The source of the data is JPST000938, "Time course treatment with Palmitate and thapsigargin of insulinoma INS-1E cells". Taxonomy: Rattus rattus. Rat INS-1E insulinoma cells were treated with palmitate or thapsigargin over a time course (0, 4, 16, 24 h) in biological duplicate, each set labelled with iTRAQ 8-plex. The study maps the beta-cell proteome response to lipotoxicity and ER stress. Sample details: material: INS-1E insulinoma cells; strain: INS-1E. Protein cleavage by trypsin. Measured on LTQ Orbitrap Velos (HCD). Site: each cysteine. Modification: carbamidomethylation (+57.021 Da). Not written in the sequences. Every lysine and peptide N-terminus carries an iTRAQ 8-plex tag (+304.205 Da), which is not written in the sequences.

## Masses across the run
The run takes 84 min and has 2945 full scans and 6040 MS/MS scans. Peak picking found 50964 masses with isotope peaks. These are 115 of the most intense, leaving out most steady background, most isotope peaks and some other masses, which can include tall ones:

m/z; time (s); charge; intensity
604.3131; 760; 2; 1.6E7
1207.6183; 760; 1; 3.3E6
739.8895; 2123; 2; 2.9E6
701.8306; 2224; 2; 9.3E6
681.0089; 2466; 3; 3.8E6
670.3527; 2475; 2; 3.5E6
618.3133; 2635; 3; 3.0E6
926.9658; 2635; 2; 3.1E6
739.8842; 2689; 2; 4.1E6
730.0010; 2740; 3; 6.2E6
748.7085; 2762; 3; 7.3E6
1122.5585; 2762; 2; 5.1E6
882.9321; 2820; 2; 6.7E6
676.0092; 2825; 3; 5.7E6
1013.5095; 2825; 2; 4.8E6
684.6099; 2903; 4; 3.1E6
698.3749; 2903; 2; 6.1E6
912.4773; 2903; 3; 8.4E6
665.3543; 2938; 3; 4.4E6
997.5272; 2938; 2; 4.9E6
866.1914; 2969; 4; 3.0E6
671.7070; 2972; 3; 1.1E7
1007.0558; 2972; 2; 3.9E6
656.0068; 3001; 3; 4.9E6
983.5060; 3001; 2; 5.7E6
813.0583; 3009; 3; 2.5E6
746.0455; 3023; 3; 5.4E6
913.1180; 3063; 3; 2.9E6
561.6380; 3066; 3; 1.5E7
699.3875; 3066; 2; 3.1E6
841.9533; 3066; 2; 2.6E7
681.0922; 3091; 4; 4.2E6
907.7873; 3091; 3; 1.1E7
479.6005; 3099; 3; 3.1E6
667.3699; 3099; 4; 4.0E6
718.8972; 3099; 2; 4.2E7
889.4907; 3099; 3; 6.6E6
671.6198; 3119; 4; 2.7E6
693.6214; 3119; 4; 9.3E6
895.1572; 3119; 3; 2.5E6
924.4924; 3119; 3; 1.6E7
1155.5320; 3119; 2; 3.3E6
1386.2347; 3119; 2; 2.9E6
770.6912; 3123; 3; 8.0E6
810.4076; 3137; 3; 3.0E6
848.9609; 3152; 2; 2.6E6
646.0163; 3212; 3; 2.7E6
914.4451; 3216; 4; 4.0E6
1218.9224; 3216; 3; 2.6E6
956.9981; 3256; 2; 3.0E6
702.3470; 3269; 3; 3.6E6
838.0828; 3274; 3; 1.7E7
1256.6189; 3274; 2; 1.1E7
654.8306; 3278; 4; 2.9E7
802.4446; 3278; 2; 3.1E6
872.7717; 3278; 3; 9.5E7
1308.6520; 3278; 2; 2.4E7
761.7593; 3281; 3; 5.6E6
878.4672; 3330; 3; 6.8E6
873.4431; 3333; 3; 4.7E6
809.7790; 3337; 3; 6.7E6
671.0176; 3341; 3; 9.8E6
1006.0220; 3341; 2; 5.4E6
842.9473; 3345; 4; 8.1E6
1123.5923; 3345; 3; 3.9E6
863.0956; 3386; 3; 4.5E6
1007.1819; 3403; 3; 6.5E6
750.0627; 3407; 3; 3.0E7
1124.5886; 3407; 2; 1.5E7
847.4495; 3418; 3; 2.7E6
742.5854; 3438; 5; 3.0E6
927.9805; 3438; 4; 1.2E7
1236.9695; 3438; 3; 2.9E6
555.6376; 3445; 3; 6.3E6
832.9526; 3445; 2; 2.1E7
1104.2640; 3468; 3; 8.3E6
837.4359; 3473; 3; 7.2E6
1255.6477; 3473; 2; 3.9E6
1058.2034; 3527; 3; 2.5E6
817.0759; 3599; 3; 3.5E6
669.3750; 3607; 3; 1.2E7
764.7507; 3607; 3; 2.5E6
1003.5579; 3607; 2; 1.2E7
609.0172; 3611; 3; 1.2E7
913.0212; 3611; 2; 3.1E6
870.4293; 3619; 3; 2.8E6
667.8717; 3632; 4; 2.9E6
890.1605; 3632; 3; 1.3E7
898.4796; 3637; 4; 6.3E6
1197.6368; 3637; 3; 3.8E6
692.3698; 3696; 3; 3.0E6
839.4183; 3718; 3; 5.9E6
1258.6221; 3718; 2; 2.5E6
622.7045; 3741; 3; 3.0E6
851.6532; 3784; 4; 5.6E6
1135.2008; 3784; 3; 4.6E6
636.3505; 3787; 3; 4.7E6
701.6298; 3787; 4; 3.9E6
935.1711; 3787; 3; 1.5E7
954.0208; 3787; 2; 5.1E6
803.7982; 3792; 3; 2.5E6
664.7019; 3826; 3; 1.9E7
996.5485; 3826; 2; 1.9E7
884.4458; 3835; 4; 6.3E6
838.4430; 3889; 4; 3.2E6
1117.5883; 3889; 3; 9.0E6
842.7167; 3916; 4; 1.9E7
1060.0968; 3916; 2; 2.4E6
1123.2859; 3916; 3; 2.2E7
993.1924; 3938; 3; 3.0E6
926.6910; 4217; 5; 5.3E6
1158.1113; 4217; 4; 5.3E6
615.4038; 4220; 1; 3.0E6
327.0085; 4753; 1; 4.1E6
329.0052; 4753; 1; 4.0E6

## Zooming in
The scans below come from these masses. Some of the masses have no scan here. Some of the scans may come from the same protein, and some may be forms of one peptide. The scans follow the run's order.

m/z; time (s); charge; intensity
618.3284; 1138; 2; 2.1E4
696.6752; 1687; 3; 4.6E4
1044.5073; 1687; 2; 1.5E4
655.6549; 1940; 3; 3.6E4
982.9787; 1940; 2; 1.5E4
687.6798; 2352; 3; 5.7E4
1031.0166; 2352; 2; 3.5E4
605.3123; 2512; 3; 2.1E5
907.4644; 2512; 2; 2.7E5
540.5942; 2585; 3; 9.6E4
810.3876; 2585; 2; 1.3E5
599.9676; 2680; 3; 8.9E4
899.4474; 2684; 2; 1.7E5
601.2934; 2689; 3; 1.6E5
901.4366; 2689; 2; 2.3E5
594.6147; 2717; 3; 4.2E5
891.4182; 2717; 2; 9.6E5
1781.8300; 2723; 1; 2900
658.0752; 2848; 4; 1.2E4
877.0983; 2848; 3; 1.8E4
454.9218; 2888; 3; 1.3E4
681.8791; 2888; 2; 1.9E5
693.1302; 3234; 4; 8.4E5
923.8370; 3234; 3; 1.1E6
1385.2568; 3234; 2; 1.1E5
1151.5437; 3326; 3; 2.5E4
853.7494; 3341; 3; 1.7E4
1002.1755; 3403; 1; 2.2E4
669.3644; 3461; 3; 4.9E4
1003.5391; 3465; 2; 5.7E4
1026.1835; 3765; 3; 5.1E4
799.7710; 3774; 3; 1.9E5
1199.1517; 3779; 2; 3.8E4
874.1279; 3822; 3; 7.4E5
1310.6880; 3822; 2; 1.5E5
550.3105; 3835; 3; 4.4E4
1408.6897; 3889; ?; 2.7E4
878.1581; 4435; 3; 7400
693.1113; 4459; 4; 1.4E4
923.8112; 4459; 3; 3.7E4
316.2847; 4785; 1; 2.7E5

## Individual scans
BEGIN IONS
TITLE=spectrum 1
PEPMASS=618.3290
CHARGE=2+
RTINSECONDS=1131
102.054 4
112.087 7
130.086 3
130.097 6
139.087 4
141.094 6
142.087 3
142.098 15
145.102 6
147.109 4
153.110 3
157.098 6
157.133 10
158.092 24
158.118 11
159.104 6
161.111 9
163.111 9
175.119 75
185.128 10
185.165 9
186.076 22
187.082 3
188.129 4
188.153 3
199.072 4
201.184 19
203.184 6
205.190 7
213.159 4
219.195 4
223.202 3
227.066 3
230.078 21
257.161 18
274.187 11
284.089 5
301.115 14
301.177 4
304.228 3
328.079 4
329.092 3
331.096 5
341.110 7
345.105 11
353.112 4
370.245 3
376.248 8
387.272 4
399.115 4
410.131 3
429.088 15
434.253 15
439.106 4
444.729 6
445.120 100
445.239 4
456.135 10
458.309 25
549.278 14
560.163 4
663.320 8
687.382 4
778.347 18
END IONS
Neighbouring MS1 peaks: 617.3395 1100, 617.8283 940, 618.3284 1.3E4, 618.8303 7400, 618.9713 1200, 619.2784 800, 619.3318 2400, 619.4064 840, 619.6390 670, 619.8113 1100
Marked peaks: y1 +R 175.119 | y2 +V 274.187 | y3 +L 387.272 | y4 +A 458.309 | y6 +ND 687.382 | b1 +E 434.253 | b2 +D 549.278 | b3 +N 663.320 | b4 +D 778.347 | y1-NH3 158.092 | y2-NH3 257.161 | y3-NH3 370.245 | internal NDA 301.115 | internal DND 345.105 | immonium E 102.054 | immonium R-NH3 112.087
Suggested sequence: EDNDALVR (prob. 99%)
From: Mast/stem cell growth factor receptor (Kit, Q63116, Rattus norvegicus)

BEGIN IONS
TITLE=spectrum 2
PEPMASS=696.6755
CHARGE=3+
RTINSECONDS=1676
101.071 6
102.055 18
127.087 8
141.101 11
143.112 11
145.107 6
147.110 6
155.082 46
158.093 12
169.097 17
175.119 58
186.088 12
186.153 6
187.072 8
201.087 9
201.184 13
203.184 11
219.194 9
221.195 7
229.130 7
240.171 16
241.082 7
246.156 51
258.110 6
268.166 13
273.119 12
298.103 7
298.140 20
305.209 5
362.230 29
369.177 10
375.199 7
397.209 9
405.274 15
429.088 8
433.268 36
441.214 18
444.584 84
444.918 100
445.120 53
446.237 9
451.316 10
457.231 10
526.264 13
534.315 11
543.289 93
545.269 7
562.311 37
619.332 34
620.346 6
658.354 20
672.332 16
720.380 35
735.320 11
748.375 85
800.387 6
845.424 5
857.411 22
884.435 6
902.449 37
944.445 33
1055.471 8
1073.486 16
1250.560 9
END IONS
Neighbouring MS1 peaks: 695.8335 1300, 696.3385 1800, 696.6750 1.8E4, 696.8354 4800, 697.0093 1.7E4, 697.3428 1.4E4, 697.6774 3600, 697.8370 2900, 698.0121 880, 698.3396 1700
Marked peaks: y1 +R 175.119 | y2 +A 246.156 | y3 +E 375.199 | y4 +A 446.237 | y5 +P 543.289 | y6 +E 672.332 | y7 +Q 800.387 | y8 +G 857.411 | y9 +S 944.445 | y10 +E 1073.486 | b1 +G 362.230 | b2 +A 433.268 | b3 +E 562.311 | b4 +G 619.332 | b5 +E 748.375 | b6 +P 845.424 | b7 +G 902.449 | y1-NH3 158.093 | y2-NH3 229.130 | y5-NH3 526.264 | y10-H2O 1055.471 | b7-H2O 884.435 | a2 405.274 | a3 534.315 | a5 720.380 | internal PG-CO 127.087 | internal PA-CO 141.101 | internal PG 155.082 | internal PA 169.097 | internal GQ 186.088 | internal EG 187.072 | internal AE 201.087 | internal QE 258.110 | internal PGI 268.166 | internal SGQ 273.119 | internal EPA 298.140 | internal PAEA 369.177 | internal EPGI 397.209 | immonium Q 101.071 | immonium E 102.055 | whole tag 305.209 | b4 M+1 620.346
Suggested sequence: GAEGEPGIESGQEPAEAR (prob. 99%)
From: Next to BRCA1 gene 1 protein (Nbr1, Q501R9, Rattus norvegicus)

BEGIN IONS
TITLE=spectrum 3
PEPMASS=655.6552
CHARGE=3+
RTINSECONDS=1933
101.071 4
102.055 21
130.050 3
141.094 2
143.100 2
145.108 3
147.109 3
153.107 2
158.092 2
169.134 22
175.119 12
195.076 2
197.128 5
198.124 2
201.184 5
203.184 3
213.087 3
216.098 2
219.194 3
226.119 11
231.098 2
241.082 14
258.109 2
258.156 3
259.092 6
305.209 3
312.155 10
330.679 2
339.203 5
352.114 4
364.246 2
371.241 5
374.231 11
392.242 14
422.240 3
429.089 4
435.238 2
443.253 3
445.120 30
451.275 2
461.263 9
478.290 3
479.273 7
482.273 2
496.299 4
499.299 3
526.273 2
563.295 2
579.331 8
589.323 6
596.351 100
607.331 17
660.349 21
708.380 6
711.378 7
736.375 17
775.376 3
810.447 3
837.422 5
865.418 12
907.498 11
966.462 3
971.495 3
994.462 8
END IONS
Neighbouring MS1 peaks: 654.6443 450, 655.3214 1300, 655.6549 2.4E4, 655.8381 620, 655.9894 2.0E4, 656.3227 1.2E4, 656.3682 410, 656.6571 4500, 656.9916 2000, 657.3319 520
Marked peaks: y1 +R 175.119 | y3 +LM[+15.9949] 435.238 | y4 +Q 563.295 | y5 +P 660.349 | y5(2+) 330.679 | y6 +D 775.376 | y8 +PV 971.495 | b1 +S 392.242 | b2 +S 479.273 | b3 +Q 607.331 | b4 +E 736.375 | b5 +E 865.418 | b6 +E 994.462 | y1-NH3 158.092 | y2-CH4SO 258.156 | y3-CH4SO 371.241 | y4-CH4SO 499.299 | y5-CH4SO 596.351 | y6-CH4SO 711.378 | y7-CH4SO 810.447 | y8-CH4SO 907.498 | b2-H2O 461.263 | b3-H2O 589.323 | a1 364.246 | a2 451.275 | a4 708.380 | a5 837.422 | a6 966.462 | internal PVD 312.155 | internal PQL 339.203 | immonium Q 101.071 | immonium E 102.055 | whole tag 305.209
Suggested sequence: SSQEEEPVDPQLM[+15.9949]R (prob. 99%)
From: PBX homeobox 2 (Pbx2, A0ABZ3NN70, Rattus norvegicus)

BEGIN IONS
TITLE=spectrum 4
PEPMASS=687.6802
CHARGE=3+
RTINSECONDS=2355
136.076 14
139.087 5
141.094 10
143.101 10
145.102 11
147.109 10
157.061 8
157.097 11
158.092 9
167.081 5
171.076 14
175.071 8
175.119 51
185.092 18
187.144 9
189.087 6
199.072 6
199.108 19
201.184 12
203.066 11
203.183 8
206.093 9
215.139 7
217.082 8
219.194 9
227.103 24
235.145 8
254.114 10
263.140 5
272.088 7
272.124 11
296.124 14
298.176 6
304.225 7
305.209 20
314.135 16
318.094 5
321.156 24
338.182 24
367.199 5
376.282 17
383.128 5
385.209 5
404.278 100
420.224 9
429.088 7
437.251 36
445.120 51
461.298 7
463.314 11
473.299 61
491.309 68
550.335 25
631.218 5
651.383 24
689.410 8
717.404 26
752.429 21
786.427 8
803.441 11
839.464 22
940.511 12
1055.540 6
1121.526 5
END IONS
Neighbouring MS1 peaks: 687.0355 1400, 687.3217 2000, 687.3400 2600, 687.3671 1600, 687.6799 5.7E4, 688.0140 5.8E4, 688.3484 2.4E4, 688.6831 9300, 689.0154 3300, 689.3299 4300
Marked peaks: y1 +R 175.119 | y2 +Y 338.182 | y3 +V 437.251 | y4 +I 550.335 | y5 +T 651.383 | y6 +T 752.429 | y7 +S 839.464 | y8 +T 940.511 | y9 +D 1055.540 | b1 +V 404.278 | b2 +S 491.309 | b4 +PE 717.404 | b8 1121.526 | y1-NH3 158.092 | y2-NH3 321.156 | b2-H2O 473.299 | b5-H2O 786.427 | a1 376.282 | a2 463.314 | a4 689.410 | internal SS-H2O 157.061 | internal SP-CO 157.097 | internal SP-H2O 167.081 | internal TS-H2O 171.076 | internal SS 175.071 | internal SP 185.092 | internal TI-CO 187.144 | internal TS 189.087 | internal ES-H2O 199.072 | internal PE-CO 199.108 | internal SD 203.066 | internal TI 215.139 | internal ES 217.082 | internal PE 227.103 | internal VY-CO 235.145 | internal VY 263.140 | internal SPE-H2O 296.124 | internal SPE 314.135 | internal SDD 318.094 | internal PESSDD 631.218 | immonium Y 136.076 | whole tag 305.209
Suggested sequence: VSPESSDDTSTTIVYR (prob. 99%)
From: Isoform 2 of Glutaminase kidney isoform, mitochondrial (Gls, P13264-2, Rattus norvegicus)

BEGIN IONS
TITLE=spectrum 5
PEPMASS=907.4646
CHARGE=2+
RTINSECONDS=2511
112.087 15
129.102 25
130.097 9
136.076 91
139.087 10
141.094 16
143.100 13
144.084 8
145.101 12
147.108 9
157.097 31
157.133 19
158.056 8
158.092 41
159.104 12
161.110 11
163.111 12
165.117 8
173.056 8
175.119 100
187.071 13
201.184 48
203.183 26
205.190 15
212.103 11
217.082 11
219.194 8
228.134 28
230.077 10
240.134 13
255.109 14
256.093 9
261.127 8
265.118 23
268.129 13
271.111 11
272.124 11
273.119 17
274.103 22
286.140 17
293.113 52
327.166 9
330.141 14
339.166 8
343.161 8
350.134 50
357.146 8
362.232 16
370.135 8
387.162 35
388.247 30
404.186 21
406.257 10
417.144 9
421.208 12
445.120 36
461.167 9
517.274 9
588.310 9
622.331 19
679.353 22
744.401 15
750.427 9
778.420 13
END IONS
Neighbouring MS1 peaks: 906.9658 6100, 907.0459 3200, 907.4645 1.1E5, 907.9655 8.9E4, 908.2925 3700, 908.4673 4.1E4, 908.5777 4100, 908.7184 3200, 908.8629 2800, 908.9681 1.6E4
Marked peaks: y1 +R 175.119 | y4 +GGD 404.186 | y5 +I 517.274 | y6 +A 588.310 | y8 +GV 744.401 | b1 +T 406.257 | b3 +TD 622.331 | b4 +G 679.353 | b5 +V 778.420 | y1-NH3 158.092 | y2-NH3 273.119 | y3-NH3 330.141 | y4-NH3 387.162 | a5 750.427 | internal GVA 228.134 | internal GGD 230.077 | internal TDG-H2O 256.093 | internal EGV-H2O 268.129 | internal DGV 272.124 | internal TDG 274.103 | internal EGV 286.140 | internal IGGD 343.161 | internal YEG 350.134 | immonium R-NH3 112.087 | immonium Y 136.076
Suggested sequence: TTDGVYEGVAIGGDR (prob. 99%)
From: ATP-citrate synthase (Acly, P16638, Rattus norvegicus)

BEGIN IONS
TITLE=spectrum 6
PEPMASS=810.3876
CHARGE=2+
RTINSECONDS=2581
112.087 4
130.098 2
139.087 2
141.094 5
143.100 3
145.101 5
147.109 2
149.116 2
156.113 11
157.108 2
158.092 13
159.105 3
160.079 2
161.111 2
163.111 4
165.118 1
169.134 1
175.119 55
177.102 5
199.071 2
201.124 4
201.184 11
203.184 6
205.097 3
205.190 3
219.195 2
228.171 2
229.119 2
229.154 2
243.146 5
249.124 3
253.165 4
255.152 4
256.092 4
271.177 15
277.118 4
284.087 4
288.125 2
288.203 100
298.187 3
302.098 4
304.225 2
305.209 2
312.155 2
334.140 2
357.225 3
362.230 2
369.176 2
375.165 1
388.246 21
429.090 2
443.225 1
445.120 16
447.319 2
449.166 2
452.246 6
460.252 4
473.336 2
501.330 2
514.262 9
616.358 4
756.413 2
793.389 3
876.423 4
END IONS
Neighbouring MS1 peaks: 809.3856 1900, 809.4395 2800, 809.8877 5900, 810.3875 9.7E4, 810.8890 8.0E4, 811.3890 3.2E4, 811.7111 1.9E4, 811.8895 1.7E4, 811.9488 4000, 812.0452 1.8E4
Marked peaks: y1 +R 175.119 | y2 +I 288.203 | y4 +GD 460.252 | y7 +GFE 793.389 | b1 +M[+15.9949] 452.246 | y1-H2O 157.108 | y1-NH3 158.092 | y2-NH3 271.177 | y4-NH3 443.225 | y8-CH4SO 876.423 | b2-CH4SO 501.330 | b3-CH4SO 616.358 | internal GF-CO 177.102 | internal ID-CO 201.124 | internal GF 205.097 | internal ID 229.119 | internal FE-CO 249.124 | internal FE 277.118 | internal EGD-H2O 284.087 | internal EGD 302.098 | internal GFE 334.140 | internal FEGD 449.166 | immonium R-NH3 112.087 | whole tag 305.209
Suggested sequence: M[+15.9949]IDM[+15.9949]GFEGDIR (prob. 99%)
From: Probable ATP-dependent RNA helicase DDX41 (Ddx41, A6KAR2, Rattus norvegicus)

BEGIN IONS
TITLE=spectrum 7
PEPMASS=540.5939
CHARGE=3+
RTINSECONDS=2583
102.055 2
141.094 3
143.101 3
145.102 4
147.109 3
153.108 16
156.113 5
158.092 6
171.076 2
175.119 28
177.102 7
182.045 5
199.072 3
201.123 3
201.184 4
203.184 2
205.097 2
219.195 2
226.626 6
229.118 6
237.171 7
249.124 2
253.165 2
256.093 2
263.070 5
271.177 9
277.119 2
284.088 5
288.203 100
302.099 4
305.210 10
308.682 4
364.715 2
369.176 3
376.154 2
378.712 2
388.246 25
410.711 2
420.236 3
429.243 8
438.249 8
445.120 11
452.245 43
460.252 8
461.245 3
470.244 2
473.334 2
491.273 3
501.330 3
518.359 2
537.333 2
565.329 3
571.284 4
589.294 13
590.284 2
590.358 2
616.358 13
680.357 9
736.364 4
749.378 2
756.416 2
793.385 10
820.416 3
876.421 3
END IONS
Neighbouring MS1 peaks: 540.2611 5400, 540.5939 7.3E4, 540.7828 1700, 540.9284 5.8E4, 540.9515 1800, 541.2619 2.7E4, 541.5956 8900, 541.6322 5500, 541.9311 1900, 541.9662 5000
Same neutral mass as scan 6, at another charge and at about the same time. Recurring here: that scan's b1, y1, y2, y4 and y7.
Marked peaks: y1 +R 175.119 | y2 +I 288.203 | y4 +GD 460.252 | y5 +E 589.294 | y6 +F 736.364 | y7 +G 793.385 | b1 +M[+15.9949] 452.245 | b2 +I 565.329 | b3 +D 680.357 | y1-NH3 158.092 | y2-NH3 271.177 | y5-H2O 571.284 | y8-CH4SO 876.421 | b2-CH4SO 501.330 | b3-CH4SO 616.358 | b5-CH4SO 820.416 | a2 537.333 | internal GF-CO 177.102 | internal ID-CO 201.123 | internal GF 205.097 | internal ID 229.118 | internal FE-CO 249.124 | internal DM[+15.9949] 263.070 | internal FE 277.119 | internal EGD-H2O 284.088 | internal EGD 302.099 | internal IDM[+15.9949] 376.154 | immonium E 102.055 | whole tag 305.210
Suggested sequence: M[+15.9949]IDM[+15.9949]GFEGDIR (prob. 99%)
From: Probable ATP-dependent RNA helicase DDX41 (Ddx41, A6KAR2, Rattus norvegicus)

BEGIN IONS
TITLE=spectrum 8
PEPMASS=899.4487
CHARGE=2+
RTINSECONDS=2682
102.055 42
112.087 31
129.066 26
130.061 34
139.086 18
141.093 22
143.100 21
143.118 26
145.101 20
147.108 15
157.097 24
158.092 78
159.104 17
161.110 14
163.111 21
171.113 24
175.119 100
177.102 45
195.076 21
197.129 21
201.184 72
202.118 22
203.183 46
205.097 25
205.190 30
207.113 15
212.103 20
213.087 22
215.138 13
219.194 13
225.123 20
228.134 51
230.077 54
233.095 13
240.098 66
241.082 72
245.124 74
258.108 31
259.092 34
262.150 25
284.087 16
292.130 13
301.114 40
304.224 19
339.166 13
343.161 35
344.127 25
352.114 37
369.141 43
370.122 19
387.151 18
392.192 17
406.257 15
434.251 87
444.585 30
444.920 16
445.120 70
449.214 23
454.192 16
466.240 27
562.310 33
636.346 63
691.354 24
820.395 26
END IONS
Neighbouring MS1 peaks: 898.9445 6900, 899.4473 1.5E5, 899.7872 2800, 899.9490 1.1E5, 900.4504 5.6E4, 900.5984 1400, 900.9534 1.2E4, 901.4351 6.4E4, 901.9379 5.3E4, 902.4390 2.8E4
Marked peaks: y1 +R 175.119 | y2 +S 262.150 | y4 +GF 466.240 | y6 +AV 636.346 | b1 +E 434.251 | b2 +Q 562.310 | b3 +E 691.354 | b4 +E 820.395 | y1-NH3 158.092 | y2-NH3 245.124 | y3-NH3 392.192 | y4-NH3 449.214 | a1 406.257 | internal AVG 228.134 | internal GFS 292.130 | internal NDA 301.114 | internal LND 343.161 | internal QEE-H2O 369.141 | internal QEE 387.151 | immonium E 102.055 | immonium R-NH3 112.087
Suggested sequence: EQEELNDAVGFSR (prob. 99%)
From: Poly(A)-specific ribonuclease PARN (Parn, A0A8J8Y7Y5, Rattus norvegicus)

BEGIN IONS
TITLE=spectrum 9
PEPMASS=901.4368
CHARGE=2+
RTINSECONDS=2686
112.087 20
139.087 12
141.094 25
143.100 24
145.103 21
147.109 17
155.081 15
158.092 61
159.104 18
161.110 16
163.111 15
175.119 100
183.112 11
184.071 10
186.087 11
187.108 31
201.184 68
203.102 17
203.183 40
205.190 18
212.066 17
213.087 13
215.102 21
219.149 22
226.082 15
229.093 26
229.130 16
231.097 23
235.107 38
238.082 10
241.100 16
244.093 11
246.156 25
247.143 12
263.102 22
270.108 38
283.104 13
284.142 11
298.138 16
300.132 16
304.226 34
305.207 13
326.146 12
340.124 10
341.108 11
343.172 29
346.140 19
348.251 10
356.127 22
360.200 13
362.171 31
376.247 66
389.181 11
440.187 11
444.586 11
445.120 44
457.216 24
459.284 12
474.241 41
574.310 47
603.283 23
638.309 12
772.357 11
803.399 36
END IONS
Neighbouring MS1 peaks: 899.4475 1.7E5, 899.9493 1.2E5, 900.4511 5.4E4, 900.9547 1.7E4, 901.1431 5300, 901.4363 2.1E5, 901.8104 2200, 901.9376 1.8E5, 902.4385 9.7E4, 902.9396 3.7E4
Marked peaks: y1 +R 175.119 | y2 +A 246.156 | y3 +N 360.200 | y4 +N 474.241 | y5 +E 603.283 | y7 +VT 803.399 | b1 +A 376.247 | b3 +M[+15.9949]D 638.309 | y1-NH3 158.092 | y2-NH3 229.130 | y3-NH3 343.172 | y4-NH3 457.216 | b2-CH4SO 459.284 | b3-CH4SO 574.310 | a1 348.251 | internal NNA 300.132 | internal DFV 362.171 | immonium R-NH3 112.087 | whole tag 305.207
Suggested sequence: AM[+15.9949]DFVDVTENNAR (prob. 99%)
From: Glutamine amidotransferase-like class 1 domain-containing protein 1 (Gatd1, M0R4Z8, Rattus norvegicus)

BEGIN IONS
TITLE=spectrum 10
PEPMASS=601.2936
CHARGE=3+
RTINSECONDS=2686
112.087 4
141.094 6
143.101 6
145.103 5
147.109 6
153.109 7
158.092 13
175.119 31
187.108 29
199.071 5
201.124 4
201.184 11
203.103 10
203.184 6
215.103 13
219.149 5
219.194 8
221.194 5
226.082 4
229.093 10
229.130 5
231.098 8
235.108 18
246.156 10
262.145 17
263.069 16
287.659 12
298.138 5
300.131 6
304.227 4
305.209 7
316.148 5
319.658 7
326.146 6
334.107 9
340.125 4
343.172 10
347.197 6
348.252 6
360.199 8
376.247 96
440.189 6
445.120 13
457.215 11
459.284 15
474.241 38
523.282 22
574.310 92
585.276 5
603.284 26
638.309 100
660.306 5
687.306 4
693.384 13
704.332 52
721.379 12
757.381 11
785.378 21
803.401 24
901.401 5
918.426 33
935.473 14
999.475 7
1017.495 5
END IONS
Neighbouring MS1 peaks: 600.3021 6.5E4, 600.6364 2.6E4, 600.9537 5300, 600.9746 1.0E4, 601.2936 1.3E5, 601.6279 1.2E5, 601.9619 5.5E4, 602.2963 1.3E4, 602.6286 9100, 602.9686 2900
Same neutral mass as scan 9, in a different charge state and at about the same time. The peaks in common include that scan's b1, b3, y1, y2, y3, y4, y5 and y7.
Marked peaks: y1 +R 175.119 | y2 +A 246.156 | y3 +N 360.199 | y4 +N 474.241 | y5 +E 603.284 | y6 +T 704.332 | y7 +V 803.401 | y8 +D 918.426 | y9 +V 1017.495 | b1 +A 376.247 | b2 +M[+15.9949] 523.282 | b3 +D 638.309 | b4 +F 785.378 | b6 +VD 999.475 | y1-NH3 158.092 | y2-NH3 229.130 | y3-NH3 343.172 | y4-NH3 457.215 | y5-H2O 585.276 | y6-NH3 687.306 | y8-NH3 901.401 | b2-CH4SO 459.284 | b3-CH4SO 574.310 | b4-CH4SO 721.379 | b6-CH4SO 935.473 | a1 348.252 | a4 757.381 | internal VD-CO 187.108 | internal VT 201.124 | internal TE-CO 203.103 | internal VD 215.103 | internal NN 229.093 | internal TE 231.098 | internal M[+15.9949]D 263.069 | internal DVT-H2O 298.138 | internal NNA 300.131 | internal DVT 316.148 | immonium R-NH3 112.087 | whole tag 305.209
Suggested sequence: AM[+15.9949]DFVDVTENNAR (prob. 99%)
From: Glutamine amidotransferase-like class 1 domain-containing protein 1 (Gatd1, M0R4Z8, Rattus norvegicus)

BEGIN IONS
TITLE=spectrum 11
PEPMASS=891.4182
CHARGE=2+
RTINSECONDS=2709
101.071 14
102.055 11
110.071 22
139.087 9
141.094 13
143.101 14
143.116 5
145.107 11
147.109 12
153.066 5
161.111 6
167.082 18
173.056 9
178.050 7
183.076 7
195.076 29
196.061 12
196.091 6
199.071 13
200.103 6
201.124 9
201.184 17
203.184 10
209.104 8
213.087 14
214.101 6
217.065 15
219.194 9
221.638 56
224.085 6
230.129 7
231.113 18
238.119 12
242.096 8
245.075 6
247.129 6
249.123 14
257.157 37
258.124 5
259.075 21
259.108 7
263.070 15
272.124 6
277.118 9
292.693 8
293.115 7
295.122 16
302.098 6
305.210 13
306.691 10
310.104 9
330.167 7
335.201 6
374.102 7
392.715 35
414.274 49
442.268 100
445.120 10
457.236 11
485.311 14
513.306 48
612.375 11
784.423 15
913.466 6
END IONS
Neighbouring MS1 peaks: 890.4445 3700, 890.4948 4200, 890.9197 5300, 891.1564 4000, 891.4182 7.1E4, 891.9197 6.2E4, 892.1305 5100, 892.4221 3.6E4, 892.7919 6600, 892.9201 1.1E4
Marked peaks: y2 +DI 247.129 | b1 +H 442.268 | b2 +A 513.306 | b3 +V 612.375 | b5 +GD 784.423 | b6 +E 913.466 | b6(2+) 457.236 | y3-CH4SO 330.167 | a1 414.274 | a2 485.311 | internal VGD 272.124 | internal GDE 302.098 | immonium Q 101.071 | immonium E 102.055 | immonium H 110.071 | whole tag 305.210
Suggested sequence: HAVGDEAQFEM[+15.9949]DI (prob. 99%)
From: Eukaryotic translation initiation factor 4E binding protein 2 (Eif4ebp2, A0A0G2K113, Rattus norvegicus)

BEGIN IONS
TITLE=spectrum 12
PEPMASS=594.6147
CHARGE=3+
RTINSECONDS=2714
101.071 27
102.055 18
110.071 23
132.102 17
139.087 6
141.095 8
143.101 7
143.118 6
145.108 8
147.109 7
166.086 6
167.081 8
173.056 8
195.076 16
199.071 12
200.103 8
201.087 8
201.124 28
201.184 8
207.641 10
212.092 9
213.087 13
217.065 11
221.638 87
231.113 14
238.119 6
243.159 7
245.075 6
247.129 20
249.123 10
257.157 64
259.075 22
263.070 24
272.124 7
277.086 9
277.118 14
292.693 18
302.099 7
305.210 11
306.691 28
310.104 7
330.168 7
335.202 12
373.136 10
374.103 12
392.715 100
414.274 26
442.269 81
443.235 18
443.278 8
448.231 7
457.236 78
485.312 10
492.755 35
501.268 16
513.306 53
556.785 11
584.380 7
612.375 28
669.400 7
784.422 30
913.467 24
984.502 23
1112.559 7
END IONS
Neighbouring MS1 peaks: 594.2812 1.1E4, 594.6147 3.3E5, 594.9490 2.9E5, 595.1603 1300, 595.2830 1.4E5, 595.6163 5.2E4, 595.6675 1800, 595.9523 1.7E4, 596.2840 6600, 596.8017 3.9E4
The same neutral mass as scan 11, at another charge and at about the same time. The peaks in common include that scan's b1, b2, b3, b5, b6, b6(2+) and y2.
Marked peaks: y1 +I 132.102 | y2 +D 247.129 | b1 +H 442.269 | b1(2+) 221.638 | b2 +A 513.306 | b2(2+) 257.157 | b3 +V 612.375 | b3(2+) 306.691 | b4 +G 669.400 | b4(2+) 335.202 | b5 +D 784.422 | b5(2+) 392.715 | b6 +E 913.467 | b6(2+) 457.236 | b7 +A 984.502 | b7(2+) 492.755 | b8 +Q 1112.559 | b8(2+) 556.785 | y3-CH4SO 330.168 | b6-H2O(2+) 448.231 | a1 414.274 | a2 485.312 | a3 584.380 | internal GD 173.056 | internal AQ 200.103 | internal EA 201.087 | internal DE 245.075 | internal FE-CO 249.123 | internal EM[+15.9949]-H2O 259.075 | internal M[+15.9949]D 263.070 | internal VGD 272.124 | internal EM[+15.9949] 277.086 | internal FE 277.118 | internal GDE 302.099 | internal GDEA 373.136 | immonium Q 101.071 | immonium E 102.055 | immonium H 110.071 | whole tag 305.210 | b1 M+1 443.278
Suggested sequence: HAVGDEAQFEM[+15.9949]DI (prob. 99%)
From: Eukaryotic translation initiation factor 4E binding protein 2 (Eif4ebp2, A0A0G2K113, Rattus norvegicus)

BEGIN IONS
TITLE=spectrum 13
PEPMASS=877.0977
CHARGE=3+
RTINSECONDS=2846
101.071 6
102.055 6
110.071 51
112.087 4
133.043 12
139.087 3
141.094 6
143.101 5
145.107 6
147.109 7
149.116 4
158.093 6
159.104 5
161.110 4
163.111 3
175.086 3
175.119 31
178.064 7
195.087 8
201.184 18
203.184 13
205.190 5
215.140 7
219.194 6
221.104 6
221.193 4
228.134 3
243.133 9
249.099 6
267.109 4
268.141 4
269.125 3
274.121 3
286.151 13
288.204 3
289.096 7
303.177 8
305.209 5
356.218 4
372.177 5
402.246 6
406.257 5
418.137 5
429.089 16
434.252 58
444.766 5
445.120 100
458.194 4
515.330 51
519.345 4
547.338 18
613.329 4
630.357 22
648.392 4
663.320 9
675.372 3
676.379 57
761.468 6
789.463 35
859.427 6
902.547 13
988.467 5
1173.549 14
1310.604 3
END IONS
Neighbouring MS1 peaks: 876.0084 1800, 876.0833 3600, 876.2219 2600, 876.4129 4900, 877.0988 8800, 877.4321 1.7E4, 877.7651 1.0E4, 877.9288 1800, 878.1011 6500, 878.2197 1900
Marked peaks: y1 +R 175.119 | y2 +Q 303.177 | y3 +V 402.246 | y4 +L 515.330 | y5 +D 630.357 | y7 +ND 859.427 | y8 +E 988.467 | y10 +GQ 1173.549 | y11 +H 1310.604 | b1 +E 434.252 | b2 +I 547.338 | b3 +E 676.379 | b4 +L 789.463 | b5 +L 902.547 | y1-NH3 158.093 | y2-NH3 286.151 | y5-NH3 613.329 | a1 406.257 | a2 519.345 | a3 648.392 | a4 761.468 | internal HG 195.087 | internal IE-CO 215.140 | internal VQ 228.134 | internal IE 243.133 | internal EH-H2O 249.099 | internal EH 267.109 | internal LC 274.121 | internal CQ 289.096 | internal IEL 356.218 | internal CQE 418.137 | internal NDDL 458.194 | immonium Q 101.071 | immonium E 102.055 | immonium H 110.071 | immonium R-NH3 112.087 | immonium C(cam) 133.043 | whole tag 305.209
Suggested sequence: EIELLCQEHGQENDDLVQR (prob. 99%)
From: Microtubule-associated protein RP/EB family member 2 (Mapre2, Q3B8Q0, Rattus norvegicus)

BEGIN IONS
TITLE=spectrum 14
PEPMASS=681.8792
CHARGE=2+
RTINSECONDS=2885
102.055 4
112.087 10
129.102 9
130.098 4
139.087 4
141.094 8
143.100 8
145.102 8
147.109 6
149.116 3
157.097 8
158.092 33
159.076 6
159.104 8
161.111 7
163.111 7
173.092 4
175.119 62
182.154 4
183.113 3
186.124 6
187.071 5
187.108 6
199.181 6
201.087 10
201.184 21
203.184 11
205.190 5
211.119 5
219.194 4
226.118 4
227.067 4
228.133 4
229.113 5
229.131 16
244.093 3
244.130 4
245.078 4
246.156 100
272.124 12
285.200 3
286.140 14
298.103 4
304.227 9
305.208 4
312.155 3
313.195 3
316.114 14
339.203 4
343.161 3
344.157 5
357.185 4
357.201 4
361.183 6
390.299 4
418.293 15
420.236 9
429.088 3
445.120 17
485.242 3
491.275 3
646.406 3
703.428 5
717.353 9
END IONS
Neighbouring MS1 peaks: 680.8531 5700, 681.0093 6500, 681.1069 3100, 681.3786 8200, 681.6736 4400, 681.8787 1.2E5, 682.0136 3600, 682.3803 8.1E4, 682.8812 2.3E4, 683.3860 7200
Marked peaks: y1 +R 175.119 | y2 +A 246.156 | y3 +D 361.183 | y7 717.353 | b1 +L 418.293 | b3 +LD 646.406 | b4 +G 703.428 | y1-NH3 158.092 | y2-NH3 229.131 | y3-NH3 344.157 | a1 390.299 | internal GV-CO 129.102 | internal GV 157.097 | internal DA-CO 159.076 | internal AE-CO 173.092 | internal DA 187.071 | internal AE 201.087 | internal ED-H2O 227.067 | internal GVA 228.133 | internal ED 245.078 | internal DGV 272.124 | internal LDG 286.140 | internal AED-H2O 298.103 | internal AED 316.114 | internal DGVA 343.161 | immonium E 102.055 | immonium R-NH3 112.087 | whole tag 305.208
Suggested sequence: LLDGVAEDAR (prob. 99%)
From: Polycystin-2 (Pkd2, A6K5R6, Rattus norvegicus)

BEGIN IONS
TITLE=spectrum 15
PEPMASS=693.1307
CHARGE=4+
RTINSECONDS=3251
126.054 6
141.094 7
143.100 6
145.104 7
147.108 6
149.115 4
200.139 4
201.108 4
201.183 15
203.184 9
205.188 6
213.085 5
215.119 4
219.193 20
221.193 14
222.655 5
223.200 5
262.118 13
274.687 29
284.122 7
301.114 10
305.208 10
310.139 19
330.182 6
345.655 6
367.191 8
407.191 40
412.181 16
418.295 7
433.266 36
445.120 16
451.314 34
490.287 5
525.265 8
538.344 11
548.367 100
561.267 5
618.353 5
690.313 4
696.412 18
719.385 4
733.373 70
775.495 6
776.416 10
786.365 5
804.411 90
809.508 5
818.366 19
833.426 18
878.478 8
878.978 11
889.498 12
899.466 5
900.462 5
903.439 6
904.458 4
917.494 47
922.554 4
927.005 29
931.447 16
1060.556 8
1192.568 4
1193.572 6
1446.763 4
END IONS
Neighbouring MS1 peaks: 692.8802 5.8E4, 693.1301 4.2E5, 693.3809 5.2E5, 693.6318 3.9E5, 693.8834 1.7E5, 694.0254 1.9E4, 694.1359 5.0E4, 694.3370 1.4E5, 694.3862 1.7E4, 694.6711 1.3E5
Marked peaks: y1 +K 451.314 | y2 +P 548.367 | y2(2+) 274.687 | y4 +NL 775.495 | y5 +F 922.554 | y13(2+) 878.478 | y14(2+) +P 927.005 | b1 +Q 433.266 | b2 +G 490.287 | b3 +Q 618.353 | b4 +D 733.373 | b5 +A 804.411 | b6 +I 917.494 | b6-NH3 900.462 | a5 776.416 | a6 889.498 | internal PD 213.085 | internal FN 262.118 | internal PGE 284.122 | internal GQD 301.114 | internal PPD 310.139 | internal PPPD 407.191 | internal PGEQ 412.181 | internal PGEQI 525.265 | internal PPPDPG 561.267 | whole tag 305.208 | y13(2+) M+1 878.978
Suggested sequence: QGQDAIPPPDPGEQIFNLPK (prob. 99%)
From: Microtubule-associated protein RP/EB family member 2 (Mapre2, Q3B8Q0, Rattus norvegicus)

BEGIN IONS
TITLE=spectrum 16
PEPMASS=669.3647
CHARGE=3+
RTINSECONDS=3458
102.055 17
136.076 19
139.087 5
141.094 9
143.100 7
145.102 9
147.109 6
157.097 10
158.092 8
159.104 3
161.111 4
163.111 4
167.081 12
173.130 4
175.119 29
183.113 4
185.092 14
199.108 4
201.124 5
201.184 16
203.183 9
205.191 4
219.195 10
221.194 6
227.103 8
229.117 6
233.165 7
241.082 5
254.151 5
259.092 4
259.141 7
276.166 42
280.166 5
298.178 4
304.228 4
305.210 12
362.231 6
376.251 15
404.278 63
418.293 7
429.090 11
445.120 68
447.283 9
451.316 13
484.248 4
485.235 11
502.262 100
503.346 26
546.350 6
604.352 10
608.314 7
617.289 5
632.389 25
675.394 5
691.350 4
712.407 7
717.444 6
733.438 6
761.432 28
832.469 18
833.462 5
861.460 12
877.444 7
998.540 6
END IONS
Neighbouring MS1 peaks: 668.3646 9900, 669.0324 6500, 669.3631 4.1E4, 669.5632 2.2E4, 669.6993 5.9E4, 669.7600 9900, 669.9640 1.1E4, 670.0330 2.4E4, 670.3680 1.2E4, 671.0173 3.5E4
Marked peaks: y1 +R 175.119 | y2 +T 276.166 | y4 +PE 502.262 | y5 +D 617.289 | y7 +FL 877.444 | b1 +V 404.278 | b2 +V 503.346 | b3 +E 632.389 | b4 +E 761.432 | b5 +A 832.469 | y1-NH3 158.092 | y2-NH3 259.141 | y4-H2O 484.248 | y4-NH3 485.235 | b7-H2O 998.540 | a4 733.438 | internal PS-CO 157.097 | internal PS-H2O 167.081 | internal SI-CO 173.130 | internal SI-H2O 183.113 | internal PS 185.092 | internal PE-CO 199.108 | internal SI 201.124 | internal PE 227.103 | internal VE 229.117 | internal EE-H2O 241.082 | internal EE 259.092 | internal PSI-H2O 280.166 | internal PSI 298.178 | immonium E 102.055 | whole tag 305.210 | b5 M+1 833.462
Suggested sequence: VVEEAPSIFLDPETR (prob. 99%)
From: Propionyl-CoA carboxylase alpha chain, mitochondrial (Pcca, P14882, Rattus norvegicus)

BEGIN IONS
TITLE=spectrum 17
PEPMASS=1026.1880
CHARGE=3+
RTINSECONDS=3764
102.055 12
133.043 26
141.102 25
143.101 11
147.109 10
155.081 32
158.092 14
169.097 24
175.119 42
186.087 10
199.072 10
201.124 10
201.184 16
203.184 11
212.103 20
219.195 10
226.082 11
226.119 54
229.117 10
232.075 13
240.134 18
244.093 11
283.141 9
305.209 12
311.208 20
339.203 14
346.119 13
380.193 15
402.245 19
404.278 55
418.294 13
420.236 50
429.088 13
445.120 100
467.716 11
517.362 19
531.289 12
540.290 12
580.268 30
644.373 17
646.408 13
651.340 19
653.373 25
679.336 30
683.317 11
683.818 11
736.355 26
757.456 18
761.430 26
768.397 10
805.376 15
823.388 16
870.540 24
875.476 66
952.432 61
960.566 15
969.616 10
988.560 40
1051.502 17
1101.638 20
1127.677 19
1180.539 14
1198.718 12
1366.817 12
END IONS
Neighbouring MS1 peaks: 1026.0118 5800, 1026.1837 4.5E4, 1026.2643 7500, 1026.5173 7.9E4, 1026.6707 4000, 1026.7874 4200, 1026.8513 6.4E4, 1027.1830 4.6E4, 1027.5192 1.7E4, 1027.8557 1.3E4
Marked peaks: y1 +R 175.119 | y3 +NL 402.245 | y4 +E 531.289 | y5 +L 644.373 | y6 +L 757.456 | y7 +I 870.540 | y8 +V 969.616 | y10 +GT 1127.677 | y11 +A 1198.718 | y13 +PA 1366.817 | b1 +D 420.236 | b2 +C 580.268 | b3 +V 679.336 | b4 +G 736.355 | b5 +S 823.388 | b6 +E 952.432 | b7 +V 1051.502 | b8 +E 1180.539 | y1-NH3 158.092 | b5-H2O 805.376 | a3 651.340 | internal PAA 240.134 | internal ANP 283.141 | internal NAC 346.119 | immonium E 102.055 | immonium C(cam) 133.043 | whole tag 305.209
Suggested sequence: DCVGSEVENACANPAAGTVILLENLR (prob. 90%)
From: Phosphoglycerate kinase 1 (Pgk1, P16617, Rattus norvegicus)

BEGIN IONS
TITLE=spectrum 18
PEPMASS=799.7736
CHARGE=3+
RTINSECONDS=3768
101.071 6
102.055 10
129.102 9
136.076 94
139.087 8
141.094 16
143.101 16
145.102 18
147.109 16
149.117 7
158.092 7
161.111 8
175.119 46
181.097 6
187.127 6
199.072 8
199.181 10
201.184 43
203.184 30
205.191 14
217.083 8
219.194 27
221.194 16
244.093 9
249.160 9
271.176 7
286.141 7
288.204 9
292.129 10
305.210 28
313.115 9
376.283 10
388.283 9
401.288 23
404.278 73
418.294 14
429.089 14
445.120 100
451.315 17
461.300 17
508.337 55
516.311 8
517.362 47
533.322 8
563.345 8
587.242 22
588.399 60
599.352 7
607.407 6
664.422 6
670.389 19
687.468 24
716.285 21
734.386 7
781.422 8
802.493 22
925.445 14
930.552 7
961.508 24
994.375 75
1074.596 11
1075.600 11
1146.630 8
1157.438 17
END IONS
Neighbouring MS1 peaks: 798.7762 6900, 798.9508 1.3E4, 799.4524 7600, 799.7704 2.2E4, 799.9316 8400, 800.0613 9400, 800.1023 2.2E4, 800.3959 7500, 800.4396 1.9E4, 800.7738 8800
Marked peaks: y1 +R 175.119 | y2 +I 288.204 | y3 +I 401.288 | y4 +D 516.311 | y6 +AM[+15.9949] 734.386 | b1 +V 404.278 | b2 +I 517.362 | b3 +A 588.399 | b4 +V 687.468 | b5 +D 802.493 | b6 +Q 930.552 | b8 +SE 1146.630 | y1-NH3 158.092 | y2-NH3 271.176 | y5-CH4SO 599.352 | y6-CH4SO 670.389 | y8-CH4SO 961.508 | y9-CH4SO 1074.596 | a1 376.283 | internal AVD 286.141 | immonium Q 101.071 | immonium E 102.055 | immonium Y 136.076 | whole tag 305.210 | y9-CH4SO M+1 1075.600
Suggested sequence: VIAVDQSEILYQAM[+15.9949]DIIR (prob. 99%)
From: Protein arginine N-methyltransferase 3 (Prmt3, O70467, Rattus norvegicus)

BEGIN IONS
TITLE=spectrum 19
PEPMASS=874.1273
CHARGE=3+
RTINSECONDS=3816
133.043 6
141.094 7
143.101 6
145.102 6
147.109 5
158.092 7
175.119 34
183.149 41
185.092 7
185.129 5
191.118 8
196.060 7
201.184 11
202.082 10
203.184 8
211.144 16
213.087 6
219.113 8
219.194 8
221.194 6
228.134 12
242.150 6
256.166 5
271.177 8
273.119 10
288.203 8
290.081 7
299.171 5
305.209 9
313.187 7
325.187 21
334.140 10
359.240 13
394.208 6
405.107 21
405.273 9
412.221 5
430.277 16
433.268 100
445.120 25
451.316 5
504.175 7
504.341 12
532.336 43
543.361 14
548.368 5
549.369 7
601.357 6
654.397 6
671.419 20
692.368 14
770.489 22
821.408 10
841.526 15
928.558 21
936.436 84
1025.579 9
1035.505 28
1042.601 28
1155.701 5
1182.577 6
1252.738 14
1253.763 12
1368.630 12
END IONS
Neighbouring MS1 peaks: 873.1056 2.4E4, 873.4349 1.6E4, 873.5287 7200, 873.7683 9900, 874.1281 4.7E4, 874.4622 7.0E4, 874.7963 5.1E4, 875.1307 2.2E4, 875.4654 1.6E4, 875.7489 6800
Marked peaks: y1 +R 175.119 | y2 +L 288.203 | y3 +A 359.240 | y4 +A 430.277 | y5 +L 543.361 | y6 +Q 671.419 | y7 +V 770.489 | y8 +A 841.526 | y9 +S 928.558 | y10 +N 1042.601 | y12 +PL 1252.738 | b1 +Q 433.268 | b2 +V 532.336 | b3 +C 692.368 | b4 +E 821.408 | b5 +D 936.436 | b6 +V 1035.505 | b7 +F 1182.577 | b9 +AD 1368.630 | y1-NH3 158.092 | y2-NH3 271.177 | y6-NH3 654.397 | y10-NH3 1025.579 | a1 405.273 | a2 504.341 | internal PL-CO 183.149 | internal DP-CO 185.092 | internal LA 185.129 | internal FA-CO 191.118 | internal NS 202.082 | internal PL 211.144 | internal DP 213.087 | internal FA 219.113 | internal LN 228.134 | internal QL 242.150 | internal LAA 256.166 | internal NSA 273.119 | internal CE 290.081 | internal AVQ 299.171 | internal QLA 313.187 | internal PLN 325.187 | internal FAD 334.140 | internal CED 405.107 | internal PLNS 412.221 | internal VCED 504.175 | immonium C(cam) 133.043 | whole tag 305.209
Suggested sequence: QVCEDVFADPLNSAVQLAALR (prob. 99%)
From: Armadillo repeat-containing protein 10 (Armc10, B1WBW4, Rattus norvegicus)

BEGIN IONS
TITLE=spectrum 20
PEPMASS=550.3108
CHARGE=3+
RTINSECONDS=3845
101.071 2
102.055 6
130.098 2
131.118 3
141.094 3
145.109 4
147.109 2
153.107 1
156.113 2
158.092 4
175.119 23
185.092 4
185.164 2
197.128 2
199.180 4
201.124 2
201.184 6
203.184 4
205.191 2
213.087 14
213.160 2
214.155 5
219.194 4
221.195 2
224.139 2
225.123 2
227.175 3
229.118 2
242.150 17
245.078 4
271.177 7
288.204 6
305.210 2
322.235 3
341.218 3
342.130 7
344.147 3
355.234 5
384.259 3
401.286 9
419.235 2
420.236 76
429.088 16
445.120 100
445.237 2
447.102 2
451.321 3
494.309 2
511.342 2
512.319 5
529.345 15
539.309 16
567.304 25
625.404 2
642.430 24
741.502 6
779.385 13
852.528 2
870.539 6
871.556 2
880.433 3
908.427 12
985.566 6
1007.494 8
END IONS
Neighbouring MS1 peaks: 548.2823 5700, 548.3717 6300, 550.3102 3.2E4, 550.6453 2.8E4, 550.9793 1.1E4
Marked peaks: y1 +R 175.119 | y2 +I 288.204 | y3 +L 401.286 | y4 +Q 529.345 | y5 +L 642.430 | y6 +V 741.502 | y7 +E 870.539 | y8 +D 985.566 | b1 +D 420.236 | b2 +F 567.304 | b4 +PD 779.385 | b5 +E 908.427 | b6 +V 1007.494 | y1-NH3 158.092 | y2-NH3 271.177 | y3-NH3 384.259 | y4-H2O 511.342 | y4-NH3 512.319 | y5-NH3 625.404 | y7-H2O 852.528 | a2 539.309 | a5 880.433 | internal PD-CO 185.092 | internal VL-CO 185.164 | internal LI-CO 199.180 | internal EV-CO 201.124 | internal PD 213.087 | internal VL 213.160 | internal LQ-CO 214.155 | internal LI 227.175 | internal EV 229.118 | internal LQ 242.150 | internal DE 245.078 | internal VLQ 341.218 | internal PDE 342.130 | internal DEV 344.147 | internal LQL 355.234 | immonium Q 101.071 | immonium E 102.055 | whole tag 305.210 | y7 M+1 871.556
Suggested sequence: DFPDEVLQLIR (prob. 99%)
From: Mitochondrial tRNA methylthiotransferase CDK5RAP1 (Cdk5rap1, Q9JLH6, Rattus norvegicus)

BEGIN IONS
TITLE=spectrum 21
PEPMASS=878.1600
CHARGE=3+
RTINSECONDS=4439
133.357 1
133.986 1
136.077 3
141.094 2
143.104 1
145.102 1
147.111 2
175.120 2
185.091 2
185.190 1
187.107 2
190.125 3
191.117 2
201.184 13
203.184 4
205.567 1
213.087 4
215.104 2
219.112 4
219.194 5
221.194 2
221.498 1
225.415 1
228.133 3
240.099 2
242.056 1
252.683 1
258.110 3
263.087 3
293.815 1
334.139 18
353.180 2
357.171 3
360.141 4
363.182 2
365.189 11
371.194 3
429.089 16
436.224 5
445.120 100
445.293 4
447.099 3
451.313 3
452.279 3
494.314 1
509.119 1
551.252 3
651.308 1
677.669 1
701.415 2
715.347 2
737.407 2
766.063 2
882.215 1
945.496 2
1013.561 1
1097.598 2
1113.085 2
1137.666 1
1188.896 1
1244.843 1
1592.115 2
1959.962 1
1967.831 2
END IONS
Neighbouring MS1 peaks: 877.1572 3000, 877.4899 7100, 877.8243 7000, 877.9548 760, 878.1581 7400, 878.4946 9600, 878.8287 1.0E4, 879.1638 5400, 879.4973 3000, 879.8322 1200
Marked peaks: no assignments
Suggested sequence: no reliable match

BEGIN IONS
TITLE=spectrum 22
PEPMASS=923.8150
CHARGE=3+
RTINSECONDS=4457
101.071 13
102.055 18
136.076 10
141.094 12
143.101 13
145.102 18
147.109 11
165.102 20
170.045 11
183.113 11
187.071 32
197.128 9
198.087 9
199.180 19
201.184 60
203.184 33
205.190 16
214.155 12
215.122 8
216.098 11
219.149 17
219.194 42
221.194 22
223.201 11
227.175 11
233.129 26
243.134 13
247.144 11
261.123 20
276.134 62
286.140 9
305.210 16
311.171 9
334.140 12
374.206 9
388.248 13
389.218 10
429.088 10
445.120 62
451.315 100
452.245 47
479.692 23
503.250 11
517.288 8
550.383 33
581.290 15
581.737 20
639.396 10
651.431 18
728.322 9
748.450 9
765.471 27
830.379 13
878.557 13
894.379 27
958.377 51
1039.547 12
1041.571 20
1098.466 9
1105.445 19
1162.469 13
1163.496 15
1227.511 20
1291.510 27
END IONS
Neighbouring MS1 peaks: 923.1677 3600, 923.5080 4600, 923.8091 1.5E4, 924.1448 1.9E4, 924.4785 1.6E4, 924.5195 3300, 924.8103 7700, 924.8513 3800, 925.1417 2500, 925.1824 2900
Marked peaks: y1 +K 451.315 | y2 +V 550.383 | y3 +T 651.431 | y4 +N 765.471 | y5 +L 878.557 | b1 +M[+15.9949] 452.245 | b2 +E 581.290 | b3 +M[+15.9949] 728.322 | b5 +DD 958.377 | b6 +F 1105.445 | b7 +G 1162.469 | b8 +E 1291.510 | y4-NH3 748.450 | b2-CH4SO 517.288 | b5-CH4SO 894.379 | b7-CH4SO 1098.466 | b8-CH4SO 1227.511 | internal GEV 286.140 | internal FGE 334.140 | internal FQI 389.218 | immonium Q 101.071 | immonium E 102.055 | whole tag 305.210
Suggested sequence: M[+15.9949]EM[+15.9949]DDFGEVFQIILNTVK (prob. 99%)
From: Protein diaphanous homolog 1 (Diaph1, F1M775, Rattus norvegicus)

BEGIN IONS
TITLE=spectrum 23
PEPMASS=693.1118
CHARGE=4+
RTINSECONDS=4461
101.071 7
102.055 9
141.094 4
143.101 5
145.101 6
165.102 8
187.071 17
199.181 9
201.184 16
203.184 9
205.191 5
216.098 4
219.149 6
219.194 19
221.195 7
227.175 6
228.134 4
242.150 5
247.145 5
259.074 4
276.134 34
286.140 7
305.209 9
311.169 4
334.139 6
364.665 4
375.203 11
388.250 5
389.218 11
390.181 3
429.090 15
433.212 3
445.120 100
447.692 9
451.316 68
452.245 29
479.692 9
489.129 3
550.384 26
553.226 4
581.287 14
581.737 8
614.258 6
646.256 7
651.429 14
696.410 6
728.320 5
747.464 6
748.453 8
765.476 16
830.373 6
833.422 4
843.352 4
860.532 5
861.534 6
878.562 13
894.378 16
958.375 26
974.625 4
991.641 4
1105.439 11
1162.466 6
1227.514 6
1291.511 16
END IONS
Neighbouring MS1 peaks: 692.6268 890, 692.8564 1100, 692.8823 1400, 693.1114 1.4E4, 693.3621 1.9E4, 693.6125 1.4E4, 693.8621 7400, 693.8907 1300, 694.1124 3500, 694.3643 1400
The same neutral mass as scan 22, in a different charge state and at about the same time. Shared peaks include that scan's b6, b7, b8, y1, y2, y3, y4 and y5.
Marked peaks: y1 +K 451.316 | y2 +V 550.384 | y3 +T 651.429 | y4 +N 765.476 | y5 +L 878.562 | y6 +I 991.641 | b1 +M[+15.9949] 452.245 | b2 +E 581.287 | b3 +M[+15.9949] 728.320 | b4 +D 843.352 | b5 +D 958.375 | b6 +F 1105.439 | b7 +G 1162.466 | b8 +E 1291.511 | y4-H2O 747.464 | y4-NH3 748.453 | y5-NH3 861.534 | y6-NH3 974.625 | b5-CH4SO 894.378 | b8-CH4SO 1227.514 | internal GEV 286.140 | internal FGE 334.139 | internal VFQ 375.203 | internal FQI 389.218 | internal FGEV 433.212 | immonium Q 101.071 | immonium E 102.055 | whole tag 305.209
Suggested sequence: M[+15.9949]EM[+15.9949]DDFGEVFQIILNTVK (prob. 99%)
From: Protein diaphanous homolog 1 (Diaph1, F1M775, Rattus norvegicus)

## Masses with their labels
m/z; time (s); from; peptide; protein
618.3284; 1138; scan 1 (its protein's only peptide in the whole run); EDNDALVR; Kit (rests on one peptide)
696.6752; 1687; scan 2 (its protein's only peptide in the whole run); GAEGEPGIESGQEPAEAR; Nbr1 (rests on one peptide)
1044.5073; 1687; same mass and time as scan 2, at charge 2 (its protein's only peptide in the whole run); GAEGEPGIESGQEPAEAR; Nbr1 (rests on one peptide)
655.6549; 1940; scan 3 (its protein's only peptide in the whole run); SSQEEEPVDPQLM[+15.9949]R; Pbx2 (rests on one peptide)
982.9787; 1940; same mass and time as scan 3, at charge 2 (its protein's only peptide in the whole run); SSQEEEPVDPQLM[+15.9949]R; Pbx2 (rests on one peptide)
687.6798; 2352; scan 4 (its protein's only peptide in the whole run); VSPESSDDTSTTIVYR; Gls (rests on one peptide)
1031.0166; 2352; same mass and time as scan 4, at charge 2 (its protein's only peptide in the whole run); VSPESSDDTSTTIVYR; Gls (rests on one peptide)
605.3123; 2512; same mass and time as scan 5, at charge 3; TTDGVYEGVAIGGDR; Acly
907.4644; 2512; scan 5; TTDGVYEGVAIGGDR; Acly
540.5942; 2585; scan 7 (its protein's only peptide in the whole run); M[+15.9949]IDM[+15.9949]GFEGDIR; Ddx41 (rests on one peptide)
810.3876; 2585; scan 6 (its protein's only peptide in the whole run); M[+15.9949]IDM[+15.9949]GFEGDIR; Ddx41 (rests on one peptide)
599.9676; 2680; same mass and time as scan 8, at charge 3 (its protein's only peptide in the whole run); EQEELNDAVGFSR; Parn (rests on one peptide)
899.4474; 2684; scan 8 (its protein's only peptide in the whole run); EQEELNDAVGFSR; Parn (rests on one peptide)
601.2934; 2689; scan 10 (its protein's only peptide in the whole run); AM[+15.9949]DFVDVTENNAR; Gatd1 (rests on one peptide)
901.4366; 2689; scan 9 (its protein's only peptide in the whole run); AM[+15.9949]DFVDVTENNAR; Gatd1 (rests on one peptide)
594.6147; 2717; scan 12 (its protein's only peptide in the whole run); HAVGDEAQFEM[+15.9949]DI; Eif4ebp2 (rests on one peptide)
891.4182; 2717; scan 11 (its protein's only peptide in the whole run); HAVGDEAQFEM[+15.9949]DI; Eif4ebp2 (rests on one peptide)
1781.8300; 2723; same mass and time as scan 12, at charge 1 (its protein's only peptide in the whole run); HAVGDEAQFEM[+15.9949]DI; Eif4ebp2 (rests on one peptide)
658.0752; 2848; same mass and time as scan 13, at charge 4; EIELLCQEHGQENDDLVQR; Mapre2
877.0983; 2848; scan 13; EIELLCQEHGQENDDLVQR; Mapre2
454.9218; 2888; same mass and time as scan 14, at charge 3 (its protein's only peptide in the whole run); LLDGVAEDAR; Pkd2 (rests on one peptide)
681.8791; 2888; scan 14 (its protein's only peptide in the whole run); LLDGVAEDAR; Pkd2 (rests on one peptide)
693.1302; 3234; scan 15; QGQDAIPPPDPGEQIFNLPK; Mapre2
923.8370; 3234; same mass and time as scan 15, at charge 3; QGQDAIPPPDPGEQIFNLPK; Mapre2
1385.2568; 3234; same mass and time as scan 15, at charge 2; QGQDAIPPPDPGEQIFNLPK; Mapre2
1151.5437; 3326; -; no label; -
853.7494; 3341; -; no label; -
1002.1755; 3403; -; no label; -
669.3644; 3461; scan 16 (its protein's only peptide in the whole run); VVEEAPSIFLDPETR; Pcca (rests on one peptide)
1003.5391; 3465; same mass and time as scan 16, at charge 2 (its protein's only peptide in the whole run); VVEEAPSIFLDPETR; Pcca (rests on one peptide)
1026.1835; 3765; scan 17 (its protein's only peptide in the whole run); DCVGSEVENACANPAAGTVILLENLR; Pgk1 (rests on one peptide)
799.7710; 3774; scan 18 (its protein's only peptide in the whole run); VIAVDQSEILYQAM[+15.9949]DIIR; Prmt3 (rests on one peptide)
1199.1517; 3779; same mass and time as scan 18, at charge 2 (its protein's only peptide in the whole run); VIAVDQSEILYQAM[+15.9949]DIIR; Prmt3 (rests on one peptide)
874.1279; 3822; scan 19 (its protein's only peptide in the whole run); QVCEDVFADPLNSAVQLAALR; Armc10 (rests on one peptide)
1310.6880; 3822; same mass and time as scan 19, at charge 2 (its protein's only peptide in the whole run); QVCEDVFADPLNSAVQLAALR; Armc10 (rests on one peptide)
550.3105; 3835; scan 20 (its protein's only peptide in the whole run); DFPDEVLQLIR; Cdk5rap1 (rests on one peptide)
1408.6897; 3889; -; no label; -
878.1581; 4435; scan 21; no label; -
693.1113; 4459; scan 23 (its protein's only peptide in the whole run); M[+15.9949]EM[+15.9949]DDFGEVFQIILNTVK; Diaph1 (rests on one peptide)
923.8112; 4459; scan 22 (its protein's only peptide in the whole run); M[+15.9949]EM[+15.9949]DDFGEVFQIILNTVK; Diaph1 (rests on one peptide)
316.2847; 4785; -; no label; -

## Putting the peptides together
- Scans 13 and 15: 2 peptides of Microtubule-associated protein RP/EB family member 2 (Mapre2, Q3B8Q0, Rattus norvegicus). These scans cover residues 173-192 and 273-291 of its 326 residues.